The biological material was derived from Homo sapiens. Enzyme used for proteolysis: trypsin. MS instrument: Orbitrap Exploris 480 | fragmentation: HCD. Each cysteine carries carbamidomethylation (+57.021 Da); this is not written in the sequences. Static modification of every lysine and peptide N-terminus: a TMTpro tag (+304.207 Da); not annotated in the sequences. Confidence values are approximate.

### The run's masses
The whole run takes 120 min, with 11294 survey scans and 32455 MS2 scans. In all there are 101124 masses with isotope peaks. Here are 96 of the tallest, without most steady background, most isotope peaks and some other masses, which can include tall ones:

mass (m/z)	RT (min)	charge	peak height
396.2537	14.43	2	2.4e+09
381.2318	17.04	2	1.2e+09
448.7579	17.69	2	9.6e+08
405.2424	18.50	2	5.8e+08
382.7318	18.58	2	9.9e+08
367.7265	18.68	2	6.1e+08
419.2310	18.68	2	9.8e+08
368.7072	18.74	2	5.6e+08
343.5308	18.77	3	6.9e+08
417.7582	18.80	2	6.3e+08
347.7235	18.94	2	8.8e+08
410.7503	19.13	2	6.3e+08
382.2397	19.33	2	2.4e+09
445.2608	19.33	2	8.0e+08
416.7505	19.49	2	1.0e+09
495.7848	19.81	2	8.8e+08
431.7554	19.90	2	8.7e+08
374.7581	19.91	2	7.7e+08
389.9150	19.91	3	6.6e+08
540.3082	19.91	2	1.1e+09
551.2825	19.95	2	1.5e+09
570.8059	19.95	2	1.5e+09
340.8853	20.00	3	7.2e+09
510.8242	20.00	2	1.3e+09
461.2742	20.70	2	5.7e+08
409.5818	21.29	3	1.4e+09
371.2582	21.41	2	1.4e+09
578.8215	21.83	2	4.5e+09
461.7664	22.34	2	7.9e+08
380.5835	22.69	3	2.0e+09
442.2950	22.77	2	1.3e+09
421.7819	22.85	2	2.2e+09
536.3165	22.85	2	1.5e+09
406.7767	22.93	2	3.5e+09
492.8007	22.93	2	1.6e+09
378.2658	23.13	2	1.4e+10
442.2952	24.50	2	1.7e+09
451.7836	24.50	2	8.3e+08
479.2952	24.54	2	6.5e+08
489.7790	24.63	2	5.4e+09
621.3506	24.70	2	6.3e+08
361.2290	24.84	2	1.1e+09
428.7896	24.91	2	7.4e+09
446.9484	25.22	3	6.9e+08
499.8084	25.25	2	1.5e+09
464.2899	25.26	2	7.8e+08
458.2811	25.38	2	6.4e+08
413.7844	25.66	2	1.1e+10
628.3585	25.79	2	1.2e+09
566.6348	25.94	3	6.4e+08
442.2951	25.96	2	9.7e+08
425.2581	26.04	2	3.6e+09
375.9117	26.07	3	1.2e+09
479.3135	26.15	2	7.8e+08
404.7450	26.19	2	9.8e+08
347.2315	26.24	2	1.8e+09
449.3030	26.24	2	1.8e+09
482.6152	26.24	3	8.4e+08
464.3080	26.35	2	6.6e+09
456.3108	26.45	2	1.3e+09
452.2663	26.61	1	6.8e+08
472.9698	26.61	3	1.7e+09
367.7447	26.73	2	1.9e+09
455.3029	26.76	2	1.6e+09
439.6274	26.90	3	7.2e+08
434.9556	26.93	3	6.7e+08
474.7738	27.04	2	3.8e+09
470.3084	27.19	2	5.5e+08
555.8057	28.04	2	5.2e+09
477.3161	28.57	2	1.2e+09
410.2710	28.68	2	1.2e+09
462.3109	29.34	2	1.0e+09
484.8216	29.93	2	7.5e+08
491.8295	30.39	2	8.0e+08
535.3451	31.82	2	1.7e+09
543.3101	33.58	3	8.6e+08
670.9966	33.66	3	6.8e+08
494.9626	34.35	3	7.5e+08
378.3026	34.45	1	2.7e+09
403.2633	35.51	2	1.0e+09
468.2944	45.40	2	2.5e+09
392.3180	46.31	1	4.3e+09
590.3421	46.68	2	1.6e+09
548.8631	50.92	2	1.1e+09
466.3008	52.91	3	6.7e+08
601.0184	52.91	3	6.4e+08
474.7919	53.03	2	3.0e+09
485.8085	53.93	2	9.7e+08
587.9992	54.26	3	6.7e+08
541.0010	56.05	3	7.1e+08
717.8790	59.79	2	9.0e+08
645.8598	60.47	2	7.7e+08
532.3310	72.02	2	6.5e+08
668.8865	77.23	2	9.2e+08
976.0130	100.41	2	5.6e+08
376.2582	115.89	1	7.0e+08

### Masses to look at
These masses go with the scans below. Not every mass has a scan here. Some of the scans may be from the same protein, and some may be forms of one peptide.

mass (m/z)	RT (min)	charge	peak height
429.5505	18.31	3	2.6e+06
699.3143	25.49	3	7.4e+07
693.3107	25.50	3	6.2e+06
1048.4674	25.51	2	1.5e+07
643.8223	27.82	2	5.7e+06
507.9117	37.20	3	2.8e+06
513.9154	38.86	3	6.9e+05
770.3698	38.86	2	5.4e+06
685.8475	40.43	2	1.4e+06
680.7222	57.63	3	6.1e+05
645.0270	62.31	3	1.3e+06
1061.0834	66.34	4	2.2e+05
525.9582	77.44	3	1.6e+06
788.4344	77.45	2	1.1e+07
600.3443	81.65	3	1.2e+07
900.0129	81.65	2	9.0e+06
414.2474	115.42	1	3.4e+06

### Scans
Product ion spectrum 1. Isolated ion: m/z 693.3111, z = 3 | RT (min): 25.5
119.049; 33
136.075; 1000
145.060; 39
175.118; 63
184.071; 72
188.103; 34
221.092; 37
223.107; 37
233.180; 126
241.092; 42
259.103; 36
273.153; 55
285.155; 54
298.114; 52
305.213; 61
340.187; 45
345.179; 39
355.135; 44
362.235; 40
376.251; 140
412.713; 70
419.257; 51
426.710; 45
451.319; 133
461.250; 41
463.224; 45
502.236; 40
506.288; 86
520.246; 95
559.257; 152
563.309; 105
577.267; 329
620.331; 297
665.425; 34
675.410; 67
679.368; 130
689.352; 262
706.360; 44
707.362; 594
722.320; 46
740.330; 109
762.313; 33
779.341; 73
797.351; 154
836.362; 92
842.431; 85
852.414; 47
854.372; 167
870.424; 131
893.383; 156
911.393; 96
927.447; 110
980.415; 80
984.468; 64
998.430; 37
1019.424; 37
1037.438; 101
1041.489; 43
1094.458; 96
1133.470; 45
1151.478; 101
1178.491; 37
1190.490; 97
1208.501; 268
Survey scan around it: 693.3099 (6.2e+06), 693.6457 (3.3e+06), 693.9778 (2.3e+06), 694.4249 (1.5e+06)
Fragment annotation: 136.075 imm. Y, 707.362 b6, 577.267 y7, 620.331 b5, 1208.501 y16, 689.352 b6-H2O, 854.372 y10, 893.383 y11-H2O, 797.351 y9, 559.257 y7-H2O, 870.424 b7, 679.368 a6, 927.447 b8, 740.330 y8, 563.309 b4, 1037.438 y13, 1151.478 y15, 1190.490 y16-H2O, 911.393 y11, 1094.458 y14, 520.246 y6, 836.362 y10-H2O, 506.288 b3, 842.431 a7, 980.415 y12, 779.341 y9-H2O, 184.071 int(GGS(-18.01)), 984.468 b9, 175.118 y1, 305.213 cleaved tag, 419.257 b2, 852.414 b7-H2O, 722.320 y8-H2O, 1133.470 y15-H2O, 463.224 y5, 1041.489 b10, 241.092 int(GGGS(-18.01)), 362.235 b1, 502.236 y6-H2O, 145.060 int(GS), 221.092 int(YG), 1019.424 y13-H2O, 259.103 int(GSGG)
Top hit: GGSGGSYGGGGS(-18.01)GGGYGGGSGSR (0.85)
Protein: Keratin, type I cytoskeletal 9 (KRT9, P35527) (or a close relative), a common contaminant

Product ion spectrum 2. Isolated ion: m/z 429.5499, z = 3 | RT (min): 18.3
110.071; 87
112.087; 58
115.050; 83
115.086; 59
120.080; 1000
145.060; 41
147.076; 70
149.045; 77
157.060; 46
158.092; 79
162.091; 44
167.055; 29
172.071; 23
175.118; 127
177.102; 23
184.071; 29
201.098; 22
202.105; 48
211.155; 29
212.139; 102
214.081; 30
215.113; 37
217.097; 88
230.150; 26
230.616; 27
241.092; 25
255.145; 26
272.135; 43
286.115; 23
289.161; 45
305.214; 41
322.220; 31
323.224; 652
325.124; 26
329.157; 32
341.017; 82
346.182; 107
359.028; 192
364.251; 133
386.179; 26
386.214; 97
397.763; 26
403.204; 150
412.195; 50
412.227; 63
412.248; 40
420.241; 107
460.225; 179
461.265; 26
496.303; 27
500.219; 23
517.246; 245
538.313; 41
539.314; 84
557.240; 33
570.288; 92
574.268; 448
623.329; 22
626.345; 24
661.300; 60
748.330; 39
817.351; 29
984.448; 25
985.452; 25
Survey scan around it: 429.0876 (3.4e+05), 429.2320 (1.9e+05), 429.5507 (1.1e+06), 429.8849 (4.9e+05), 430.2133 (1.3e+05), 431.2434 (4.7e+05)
Fragment annotation: 120.080 imm. F, 574.268 y8, 517.246 y7, 460.225 y6, 403.204 y5, 175.118 y1, 346.182 y4, 539.314 b2, 115.050 int(GG), 158.092 y1-NH3, 661.300 y9, 112.087 imm. R-NH3, 202.105 y5^2+, 289.161 y3, 272.135 y3-NH3, 305.214 cleaved tag, 145.060 int(SG), 748.330 y10, 215.113 y2-NH3, 557.240 y8-NH3, 329.157 y4-NH3, 817.351 y11-H2O, 230.616 y6^2+, 386.179 y5-NH3, 626.345 b3, 500.219 y7-NH3, 172.071 int(GGG)
Top hit: FSSSGGGGGGGR (0.99)
Protein: Keratin, type I cytoskeletal 9 (KRT9, P35527) (or a close relative), a common contaminant

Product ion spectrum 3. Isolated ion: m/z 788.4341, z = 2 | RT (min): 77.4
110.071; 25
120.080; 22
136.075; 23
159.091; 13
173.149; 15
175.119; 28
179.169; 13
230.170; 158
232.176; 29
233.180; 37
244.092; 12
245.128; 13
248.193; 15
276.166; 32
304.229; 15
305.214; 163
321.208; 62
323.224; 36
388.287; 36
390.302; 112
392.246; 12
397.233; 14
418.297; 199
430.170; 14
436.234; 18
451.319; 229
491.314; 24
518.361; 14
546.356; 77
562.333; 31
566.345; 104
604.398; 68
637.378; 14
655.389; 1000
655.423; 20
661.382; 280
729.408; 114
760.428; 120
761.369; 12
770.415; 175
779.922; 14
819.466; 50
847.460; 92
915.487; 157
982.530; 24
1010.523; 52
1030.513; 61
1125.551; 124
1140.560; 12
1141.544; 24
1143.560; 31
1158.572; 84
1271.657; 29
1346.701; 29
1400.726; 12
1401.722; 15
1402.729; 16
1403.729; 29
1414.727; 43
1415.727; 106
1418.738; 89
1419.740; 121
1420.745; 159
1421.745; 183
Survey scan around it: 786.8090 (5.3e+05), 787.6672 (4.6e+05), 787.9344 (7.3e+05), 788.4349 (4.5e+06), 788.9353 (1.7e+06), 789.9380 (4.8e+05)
Fragment annotation: 661.382 b3, 451.319 y1, 418.297 b1, 305.214 cleaved tag, 915.487 y4, 1125.551 b6, 729.408 y3, 390.302 a1, 566.345 y2, 847.460 b4, 1158.572 y6, 546.356 b2, 1030.513 y5, 1010.523 b5, 819.466 a4, 982.530 a5, 1141.544 y6-NH3, 136.075 imm. Y, 779.922 precursor-NH3^2+, 430.170 int(QDW), 518.361 a2, 159.091 imm. W, 1140.560 y6-H2O
Top hit: IQDWYDK (0.99)
Protein: Keratin, type I cytoskeletal 9 (KRT9, P35527) (or a close relative), a common contaminant

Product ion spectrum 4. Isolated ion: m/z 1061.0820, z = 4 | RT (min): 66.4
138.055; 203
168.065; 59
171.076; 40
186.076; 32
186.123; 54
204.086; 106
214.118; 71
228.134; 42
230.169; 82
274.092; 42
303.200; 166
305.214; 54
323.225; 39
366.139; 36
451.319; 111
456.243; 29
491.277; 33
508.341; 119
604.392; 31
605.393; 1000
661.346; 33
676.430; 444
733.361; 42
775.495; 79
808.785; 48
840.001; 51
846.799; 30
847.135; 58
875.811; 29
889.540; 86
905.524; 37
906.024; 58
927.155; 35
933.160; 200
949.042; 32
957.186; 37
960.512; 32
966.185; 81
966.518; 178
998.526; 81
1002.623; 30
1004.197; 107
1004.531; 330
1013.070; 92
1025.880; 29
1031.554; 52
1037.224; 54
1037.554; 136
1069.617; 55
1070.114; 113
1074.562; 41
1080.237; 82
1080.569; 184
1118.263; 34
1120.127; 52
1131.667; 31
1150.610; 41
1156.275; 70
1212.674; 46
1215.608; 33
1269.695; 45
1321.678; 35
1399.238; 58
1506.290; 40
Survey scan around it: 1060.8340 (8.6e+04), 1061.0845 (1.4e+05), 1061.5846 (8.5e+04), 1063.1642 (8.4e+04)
Fragment annotation: 605.393 y3, 676.430 y4, 1004.531 b19^3+ isotope, 933.160 b17^3+, 1080.569 b21^3+ isotope, 966.518 b18^3+ isotope, 303.200 y3^2+, 1037.554 b20^3+ isotope, 508.341 y2, 1070.114 b10^2+ isotope, 451.319 y1, 1004.197 b19^3+, 1013.070 b9^2+, 889.540 y6, 1080.237 b21^3+, 966.185 b18^3+, 775.495 y5, 214.118 int(VN), 1399.238 b17^2+, 906.024 b7^2+ isotope, 847.135 b14^3+ isotope, 1069.617 b10^2+, 305.214 cleaved tag, 186.123 int(VN-CO), 1037.224 b20^3+, 1120.127 b11^2+, 840.001 b6^2+, 808.785 b13^3+, 1212.674 b13^2+, 1269.695 b14^2+, 228.134 int(IN), 905.524 b7^2+, 949.042 b8^2+, 1131.667 y8, 846.799 b14^3+, 1002.623 y7, 456.243 int(NVEI), 875.811 b15^3+
Top hit: KNHKEEMSQLTGQNSGDVNVEINVAPGK selected as M+1 (0.85)
Protein: Keratin, type I cytoskeletal 9 (KRT9, P35527) (or a close relative), a common contaminant

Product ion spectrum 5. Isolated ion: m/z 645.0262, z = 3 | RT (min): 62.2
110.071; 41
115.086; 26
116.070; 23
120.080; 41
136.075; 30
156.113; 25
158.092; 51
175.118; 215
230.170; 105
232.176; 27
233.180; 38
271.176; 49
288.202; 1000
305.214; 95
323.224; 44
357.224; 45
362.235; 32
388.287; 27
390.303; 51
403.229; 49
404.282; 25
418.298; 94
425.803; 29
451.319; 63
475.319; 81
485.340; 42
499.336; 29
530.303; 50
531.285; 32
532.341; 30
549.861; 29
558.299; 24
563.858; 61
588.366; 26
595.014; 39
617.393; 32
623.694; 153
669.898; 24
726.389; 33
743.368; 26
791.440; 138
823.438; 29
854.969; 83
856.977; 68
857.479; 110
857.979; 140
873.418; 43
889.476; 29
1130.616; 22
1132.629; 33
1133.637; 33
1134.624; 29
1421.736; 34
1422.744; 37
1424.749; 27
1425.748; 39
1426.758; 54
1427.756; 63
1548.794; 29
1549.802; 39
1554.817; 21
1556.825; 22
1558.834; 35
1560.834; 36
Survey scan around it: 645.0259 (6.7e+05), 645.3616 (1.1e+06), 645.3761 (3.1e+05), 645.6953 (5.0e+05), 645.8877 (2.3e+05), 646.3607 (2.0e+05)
Fragment annotation: 288.202 y2, 175.118 y1, 623.694 precursor-CH4SO^3+, 305.214 cleaved tag, 418.298 b1, 563.858 b4^2+, 390.303 a1, 158.092 y1-NH3, 271.176 y2-NH3, 403.229 y3, 120.080 imm. F, 531.285 y4, 425.803 b2^2+, 823.438 b8^2+, 499.336 b3^2+, 743.368 y6-CH4SO
Top hit: IKFEM(+15.99)EQN(+0.98)LR (0.99)
Protein: Keratin, type I cytoskeletal 9 (KRT9, P35527) (or a close relative), a common contaminant

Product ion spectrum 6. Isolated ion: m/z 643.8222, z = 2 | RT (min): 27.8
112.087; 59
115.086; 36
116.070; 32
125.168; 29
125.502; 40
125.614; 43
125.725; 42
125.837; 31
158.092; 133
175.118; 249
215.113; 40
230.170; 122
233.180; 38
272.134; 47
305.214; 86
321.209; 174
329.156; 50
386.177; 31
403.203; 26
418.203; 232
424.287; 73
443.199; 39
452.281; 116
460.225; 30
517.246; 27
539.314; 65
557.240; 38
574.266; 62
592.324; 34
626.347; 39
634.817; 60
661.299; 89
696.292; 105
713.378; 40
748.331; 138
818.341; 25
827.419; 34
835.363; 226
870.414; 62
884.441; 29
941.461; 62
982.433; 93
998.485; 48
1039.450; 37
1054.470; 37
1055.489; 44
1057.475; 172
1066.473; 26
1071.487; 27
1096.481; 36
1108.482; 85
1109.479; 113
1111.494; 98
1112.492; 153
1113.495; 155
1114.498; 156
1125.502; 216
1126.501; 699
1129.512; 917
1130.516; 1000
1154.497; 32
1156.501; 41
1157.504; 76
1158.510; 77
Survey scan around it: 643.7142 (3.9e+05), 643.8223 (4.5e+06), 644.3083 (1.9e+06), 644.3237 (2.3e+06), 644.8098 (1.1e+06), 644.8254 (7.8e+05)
The same neutral mass as scan 2, at another charge, but 10 min later. Shared peaks include scan 2's b3, y1, y5, y6, y7, y8, y9 and y10.
Fragment annotation: 175.118 y1, 835.363 y11, 748.331 y10, 158.092 y1-NH3, 452.281 b1, 661.299 y9, 305.214 cleaved tag, 424.287 a1, 539.314 b2, 941.461 b8, 574.266 y8, 634.817 precursor-H2O^2+, 112.087 imm. R-NH3, 329.156 y4-NH3, 998.485 b9, 272.134 y3-NH3, 713.378 b4, 215.113 y2-NH3, 626.347 b3, 443.199 y6-NH3, 557.240 y8-NH3, 827.419 b6, 386.177 y5-NH3, 460.225 y6, 884.441 b7, 517.246 y7, 403.203 y5, 818.341 y11-NH3
Top hit: FSSSGGGGGGGR (0.99)
Protein: Keratin, type I cytoskeletal 9 (KRT9, P35527) (or a close relative), a common contaminant

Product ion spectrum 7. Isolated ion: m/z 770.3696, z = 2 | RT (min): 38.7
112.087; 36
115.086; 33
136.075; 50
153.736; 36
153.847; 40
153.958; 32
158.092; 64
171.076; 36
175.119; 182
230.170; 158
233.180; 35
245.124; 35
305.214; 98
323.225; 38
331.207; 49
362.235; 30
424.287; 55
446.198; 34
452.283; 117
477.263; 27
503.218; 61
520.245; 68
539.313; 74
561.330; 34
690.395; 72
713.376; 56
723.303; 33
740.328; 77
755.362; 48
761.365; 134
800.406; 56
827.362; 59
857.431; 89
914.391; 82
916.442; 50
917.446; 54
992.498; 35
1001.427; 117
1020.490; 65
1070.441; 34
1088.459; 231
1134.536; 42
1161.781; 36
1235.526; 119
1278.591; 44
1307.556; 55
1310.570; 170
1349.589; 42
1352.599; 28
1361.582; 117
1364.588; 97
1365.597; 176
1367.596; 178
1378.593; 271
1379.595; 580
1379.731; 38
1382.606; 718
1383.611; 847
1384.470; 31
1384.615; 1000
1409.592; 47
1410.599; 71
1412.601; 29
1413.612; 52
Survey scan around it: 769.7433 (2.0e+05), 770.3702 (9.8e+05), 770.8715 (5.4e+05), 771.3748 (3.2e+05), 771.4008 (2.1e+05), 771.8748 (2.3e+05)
Fragment annotation: 1088.459 y12, 175.119 y1, 761.365 precursor-H2O^2+, 452.283 b1, 1001.427 y11, 305.214 cleaved tag, 857.431 b6, 914.391 y10, 740.328 y8, 539.313 b2, 520.245 y6, 1020.490 b7, 158.092 y1-NH3, 503.218 y6-NH3, 827.362 y9, 800.406 b5, 713.376 b4, 424.287 a1, 136.075 imm. Y, 1278.591 b11, 1134.536 b9, 112.087 imm. R-NH3, 245.124 y2-NH3, 992.498 a7, 1070.441 y12-H2O, 446.198 y5-NH3, 723.303 y8-NH3
Top hit: FSSSSGYGGGSSR (0.99)
Protein: Keratin, type I cytoskeletal 9 (KRT9, P35527) (or a close relative), a common contaminant

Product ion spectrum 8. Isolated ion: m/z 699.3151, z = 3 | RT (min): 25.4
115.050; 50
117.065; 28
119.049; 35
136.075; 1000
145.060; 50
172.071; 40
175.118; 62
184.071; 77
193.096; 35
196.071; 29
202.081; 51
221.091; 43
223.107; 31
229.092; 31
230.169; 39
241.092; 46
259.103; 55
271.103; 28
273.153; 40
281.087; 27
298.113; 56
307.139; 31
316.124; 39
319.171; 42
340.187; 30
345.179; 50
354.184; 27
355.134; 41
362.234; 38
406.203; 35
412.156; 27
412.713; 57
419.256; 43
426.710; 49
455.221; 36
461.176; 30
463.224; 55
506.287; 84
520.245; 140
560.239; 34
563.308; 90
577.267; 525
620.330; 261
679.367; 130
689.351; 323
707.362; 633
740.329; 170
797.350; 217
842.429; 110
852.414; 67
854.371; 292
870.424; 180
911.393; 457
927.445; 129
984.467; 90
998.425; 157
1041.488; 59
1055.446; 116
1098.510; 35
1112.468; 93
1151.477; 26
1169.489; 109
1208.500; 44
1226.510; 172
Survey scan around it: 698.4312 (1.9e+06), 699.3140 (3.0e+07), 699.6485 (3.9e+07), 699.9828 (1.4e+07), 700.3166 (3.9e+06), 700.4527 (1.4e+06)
Compared with scan 1, this peptide measures about 18.01 Da heavier. Recurring here: scan 1's y1, y5, y6, y7, y8, y9, y10 and y11. Shifted by that mass: that scan's y12 to 998.425, y13 to 1055.446, y14 to 1112.468, y15 to 1169.489, y16 to 1226.510.
Fragment annotation: 136.075 imm. Y, 707.362 b6, 577.267 y7, 911.393 y11, 689.351 b6-H2O, 854.371 y10, 620.330 b5, 797.350 y9, 870.424 b7, 1226.510 y16, 740.329 y8, 998.425 y12, 520.245 y6, 679.367 a6, 927.445 b8, 1055.446 y13, 842.429 a7, 1169.489 y15, 1112.468 y14, 984.467 b9, 563.308 b4, 506.287 b3, 184.071 int(GSG-H2O), 852.414 b7-H2O, 175.118 y1, 1041.488 b10, 463.224 y5, 259.103 int(GSGG), 202.081 int(GSG), 145.060 int(GS), 115.050 int(GG), 1208.500 y16-H2O, 221.091 int(YG), 419.256 b2, 319.171 y3, 172.071 int(GGG), 362.234 b1, 1098.510 b11, 193.096 int(YG-CO), 406.203 y4, 560.239 y7-NH3, 229.092 int(GGGG), 117.065 int(GS-CO), 1151.477 y15-H2O
Top hit: GGSGGSYGGGGSGGGYGGGSGSR (0.99)
Protein: Keratin, type I cytoskeletal 9 (KRT9, P35527) (or a close relative), a common contaminant

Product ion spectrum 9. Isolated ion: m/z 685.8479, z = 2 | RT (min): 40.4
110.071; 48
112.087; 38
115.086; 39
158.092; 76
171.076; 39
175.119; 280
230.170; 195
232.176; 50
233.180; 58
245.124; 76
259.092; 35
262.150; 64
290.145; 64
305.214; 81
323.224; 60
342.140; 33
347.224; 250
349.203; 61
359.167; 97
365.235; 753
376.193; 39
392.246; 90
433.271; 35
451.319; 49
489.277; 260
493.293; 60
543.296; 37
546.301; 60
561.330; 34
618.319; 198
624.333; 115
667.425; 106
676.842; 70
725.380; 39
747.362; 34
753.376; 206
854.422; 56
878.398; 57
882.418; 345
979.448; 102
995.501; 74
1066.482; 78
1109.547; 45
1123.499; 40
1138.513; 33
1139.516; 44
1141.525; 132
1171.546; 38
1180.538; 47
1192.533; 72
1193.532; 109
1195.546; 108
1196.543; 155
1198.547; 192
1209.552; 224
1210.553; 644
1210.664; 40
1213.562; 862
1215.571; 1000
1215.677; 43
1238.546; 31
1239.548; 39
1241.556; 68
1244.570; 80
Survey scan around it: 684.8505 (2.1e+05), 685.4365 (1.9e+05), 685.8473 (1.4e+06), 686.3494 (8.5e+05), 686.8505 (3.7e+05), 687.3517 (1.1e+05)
Fragment annotation: 882.418 b5, 175.119 y1, 489.277 y4, 753.376 b4, 618.319 y5, 624.333 b3, 979.448 y8, 359.167 y3-NH3, 392.246 b1, 305.214 cleaved tag, 158.092 y1-NH3, 245.124 y2-NH3, 995.501 b6, 676.842 precursor-H2O^2+, 262.150 y2, 493.293 b2, 878.398 y7, 854.422 a5, 1109.547 b7, 376.193 y3, 725.380 a4, 112.087 imm. R-NH3, 747.362 y6
Top hit: STMQ(+0.98)ELNSR (0.99)
Protein: Keratin, type I cytoskeletal 9 (KRT9, P35527) (or a close relative), a common contaminant

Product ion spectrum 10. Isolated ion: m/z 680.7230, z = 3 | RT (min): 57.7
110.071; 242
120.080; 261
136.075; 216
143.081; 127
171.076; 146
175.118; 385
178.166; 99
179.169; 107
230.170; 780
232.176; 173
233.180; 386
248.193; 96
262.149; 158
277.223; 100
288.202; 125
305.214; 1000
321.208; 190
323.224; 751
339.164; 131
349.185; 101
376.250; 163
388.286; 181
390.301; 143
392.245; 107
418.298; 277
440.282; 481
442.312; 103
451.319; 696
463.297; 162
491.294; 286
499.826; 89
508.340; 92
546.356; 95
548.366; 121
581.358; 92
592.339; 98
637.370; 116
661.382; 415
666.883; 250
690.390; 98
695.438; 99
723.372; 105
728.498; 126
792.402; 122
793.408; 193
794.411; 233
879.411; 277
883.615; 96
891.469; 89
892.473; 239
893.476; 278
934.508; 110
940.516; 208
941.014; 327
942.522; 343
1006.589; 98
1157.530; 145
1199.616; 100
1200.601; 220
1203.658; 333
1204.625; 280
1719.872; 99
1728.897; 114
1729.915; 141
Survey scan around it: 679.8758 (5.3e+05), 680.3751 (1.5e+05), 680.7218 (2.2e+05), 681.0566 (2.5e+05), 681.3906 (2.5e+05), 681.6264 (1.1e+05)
Compared with scan 3, the neutral mass is about 464.29 Da heavier. Recurring here: that scan's b1, b2, b3 and y1.
Fragment annotation: 305.214 cleaved tag, 451.319 y1, 661.382 b3, 418.298 b1, 136.075 imm. Y, 1157.530 b6, 390.301 a1, 442.312 y2^2+, 690.390 y5^2+, 883.615 y2, 546.356 b2, 581.358 y4^2+, 499.826 y3^2+
Top hit: IQDW(+31.99)YDKK (0.90)
Protein: Keratin, type I cytoskeletal 9 (KRT9, P35527) (or a close relative), a common contaminant

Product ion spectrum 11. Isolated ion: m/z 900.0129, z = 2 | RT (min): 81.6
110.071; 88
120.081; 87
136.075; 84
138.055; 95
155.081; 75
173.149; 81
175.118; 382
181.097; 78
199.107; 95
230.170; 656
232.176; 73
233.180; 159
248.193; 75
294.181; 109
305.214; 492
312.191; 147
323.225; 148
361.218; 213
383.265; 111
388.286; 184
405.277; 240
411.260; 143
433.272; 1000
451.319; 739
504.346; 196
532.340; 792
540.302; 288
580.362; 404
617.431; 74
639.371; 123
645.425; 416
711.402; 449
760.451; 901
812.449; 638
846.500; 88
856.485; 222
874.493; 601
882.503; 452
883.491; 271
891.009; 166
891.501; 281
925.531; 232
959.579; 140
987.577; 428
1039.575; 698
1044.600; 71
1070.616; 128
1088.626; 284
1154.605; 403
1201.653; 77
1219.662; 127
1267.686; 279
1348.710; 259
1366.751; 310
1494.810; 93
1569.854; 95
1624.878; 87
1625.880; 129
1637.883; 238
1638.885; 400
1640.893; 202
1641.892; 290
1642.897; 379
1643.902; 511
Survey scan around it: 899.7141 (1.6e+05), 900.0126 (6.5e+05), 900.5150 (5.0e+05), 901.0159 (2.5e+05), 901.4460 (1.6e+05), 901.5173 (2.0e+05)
Fragment annotation: 433.272 b1, 760.451 b4, 532.340 b2, 451.319 y1, 1039.575 y6, 812.449 y4, 874.493 b5, 305.214 cleaved tag, 711.402 y3, 987.577 b6, 645.425 b3, 580.362 y2, 1154.605 y7, 1366.751 y9, 1088.626 b7, 891.501 precursor-NH3^2+, 1267.686 y8, 1348.710 b9, 405.277 a1, 925.531 y5, 856.485 b5-H2O, 504.346 a2, 891.009 precursor-H2O^2+, 959.579 a6, 1070.616 b7-H2O, 1219.662 b8, 846.500 a5, 1201.653 b8-H2O, 617.431 a3
Top hit: QVLDNLTMEK (0.99)
Protein: Keratin, type I cytoskeletal 9 (KRT9, P35527) (or a close relative), a common contaminant

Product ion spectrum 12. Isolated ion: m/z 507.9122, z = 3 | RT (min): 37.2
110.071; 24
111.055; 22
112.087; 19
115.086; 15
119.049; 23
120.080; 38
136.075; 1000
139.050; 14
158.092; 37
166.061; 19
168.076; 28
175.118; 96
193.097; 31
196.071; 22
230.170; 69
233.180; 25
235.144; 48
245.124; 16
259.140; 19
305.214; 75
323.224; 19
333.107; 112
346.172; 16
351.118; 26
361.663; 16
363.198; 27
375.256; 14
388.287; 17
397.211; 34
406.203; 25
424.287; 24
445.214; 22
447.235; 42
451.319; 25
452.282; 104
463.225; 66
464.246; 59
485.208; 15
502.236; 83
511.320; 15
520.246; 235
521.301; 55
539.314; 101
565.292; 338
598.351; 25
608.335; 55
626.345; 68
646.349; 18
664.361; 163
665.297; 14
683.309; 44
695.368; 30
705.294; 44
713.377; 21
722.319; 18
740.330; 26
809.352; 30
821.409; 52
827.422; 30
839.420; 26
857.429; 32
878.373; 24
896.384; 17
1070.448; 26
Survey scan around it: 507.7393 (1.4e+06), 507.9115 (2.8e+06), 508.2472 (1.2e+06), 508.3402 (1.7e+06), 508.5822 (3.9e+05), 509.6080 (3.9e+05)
Relative to scan 7, the neutral mass is about 18.01 Da lighter. Shared peaks include scan 7's b1, b2, b4, y1, y6 and y8. Shifted by that mass: scan 7's b6 to 839.420, y9 to 809.352, y10 to 896.384, y12 to 1070.448.
Fragment annotation: 136.075 imm. Y, 520.246 y6, 452.282 b1, 539.314 b2, 175.118 y1, 502.236 precursor-NH3^3+, 305.214 cleaved tag, 626.345 b3, 463.225 y5, 608.335 b3-H2O, 521.301 b2-H2O, 821.409 b6-H2O, 683.309 y7, 120.080 imm. F, 158.092 y1-NH3, 695.368 b4-H2O, 809.352 y9, 740.330 y8, 839.420 b6, 1070.448 y12, 406.203 y4, 598.351 a3, 878.373 y10-H2O, 424.287 a1, 445.214 y5-H2O, 713.377 b4, 112.087 imm. R-NH3, 722.319 y8-H2O, 896.384 y10, 361.663 y8-H2O^2+, 245.124 y2-NH3, 511.320 a2, 665.297 y7-H2O
Top hit: FSSSS(-18.01)GYGGGSSR (0.85)
Protein: Keratin, type I cytoskeletal 9 (KRT9, P35527) (or a close relative), a common contaminant

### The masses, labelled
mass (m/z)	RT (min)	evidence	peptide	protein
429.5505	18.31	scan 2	FSSSGGGGGGGR	KRT9 (or a close relative), a contaminant
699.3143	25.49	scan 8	GGSGGSYGGGGSGGGYGGGSGSR	KRT9 (or a close relative), a contaminant
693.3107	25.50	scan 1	GGSGGSYGGGGS(-18.01)GGGYGGGSGSR	KRT9 (or a close relative), a contaminant
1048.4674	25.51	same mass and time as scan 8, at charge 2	GGSGGSYGGGGSGGGYGGGSGSR	KRT9 (or a close relative), a contaminant
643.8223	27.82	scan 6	FSSSGGGGGGGR	KRT9 (or a close relative), a contaminant
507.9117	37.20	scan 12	FSSSS(-18.01)GYGGGSSR	KRT9 (or a close relative), a contaminant
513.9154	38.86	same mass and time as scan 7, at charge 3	FSSSSGYGGGSSR	KRT9 (or a close relative), a contaminant
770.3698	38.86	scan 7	FSSSSGYGGGSSR	KRT9 (or a close relative), a contaminant
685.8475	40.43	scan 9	STMQ(+0.98)ELNSR	KRT9 (or a close relative), a contaminant
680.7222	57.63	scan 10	IQDW(+31.99)YDKK	KRT9 (or a close relative), a contaminant
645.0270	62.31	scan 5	IKFEM(+15.99)EQN(+0.98)LR	KRT9 (or a close relative), a contaminant
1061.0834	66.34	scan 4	KNHKEEMSQLTGQNSGDVNVEINVAPGK selected as M+1	KRT9 (or a close relative), a contaminant
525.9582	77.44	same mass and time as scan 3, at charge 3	IQDWYDK	KRT9 (or a close relative), a contaminant
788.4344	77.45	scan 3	IQDWYDK	KRT9 (or a close relative), a contaminant
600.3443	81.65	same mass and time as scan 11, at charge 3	QVLDNLTMEK	KRT9 (or a close relative), a contaminant
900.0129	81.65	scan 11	QVLDNLTMEK	KRT9 (or a close relative), a contaminant
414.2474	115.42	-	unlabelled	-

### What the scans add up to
- Scans 1, 2, 3, 4, 5, 6, 7, 8, 9, 10, 11 and 12: 9 peptides of Keratin, type I cytoskeletal 9 (KRT9, P35527), a common contaminant. These scans cover residues 35-59, 155-163, 185-192, 241-250, 262-271, 290-317 and 491-513 of its 623 residues.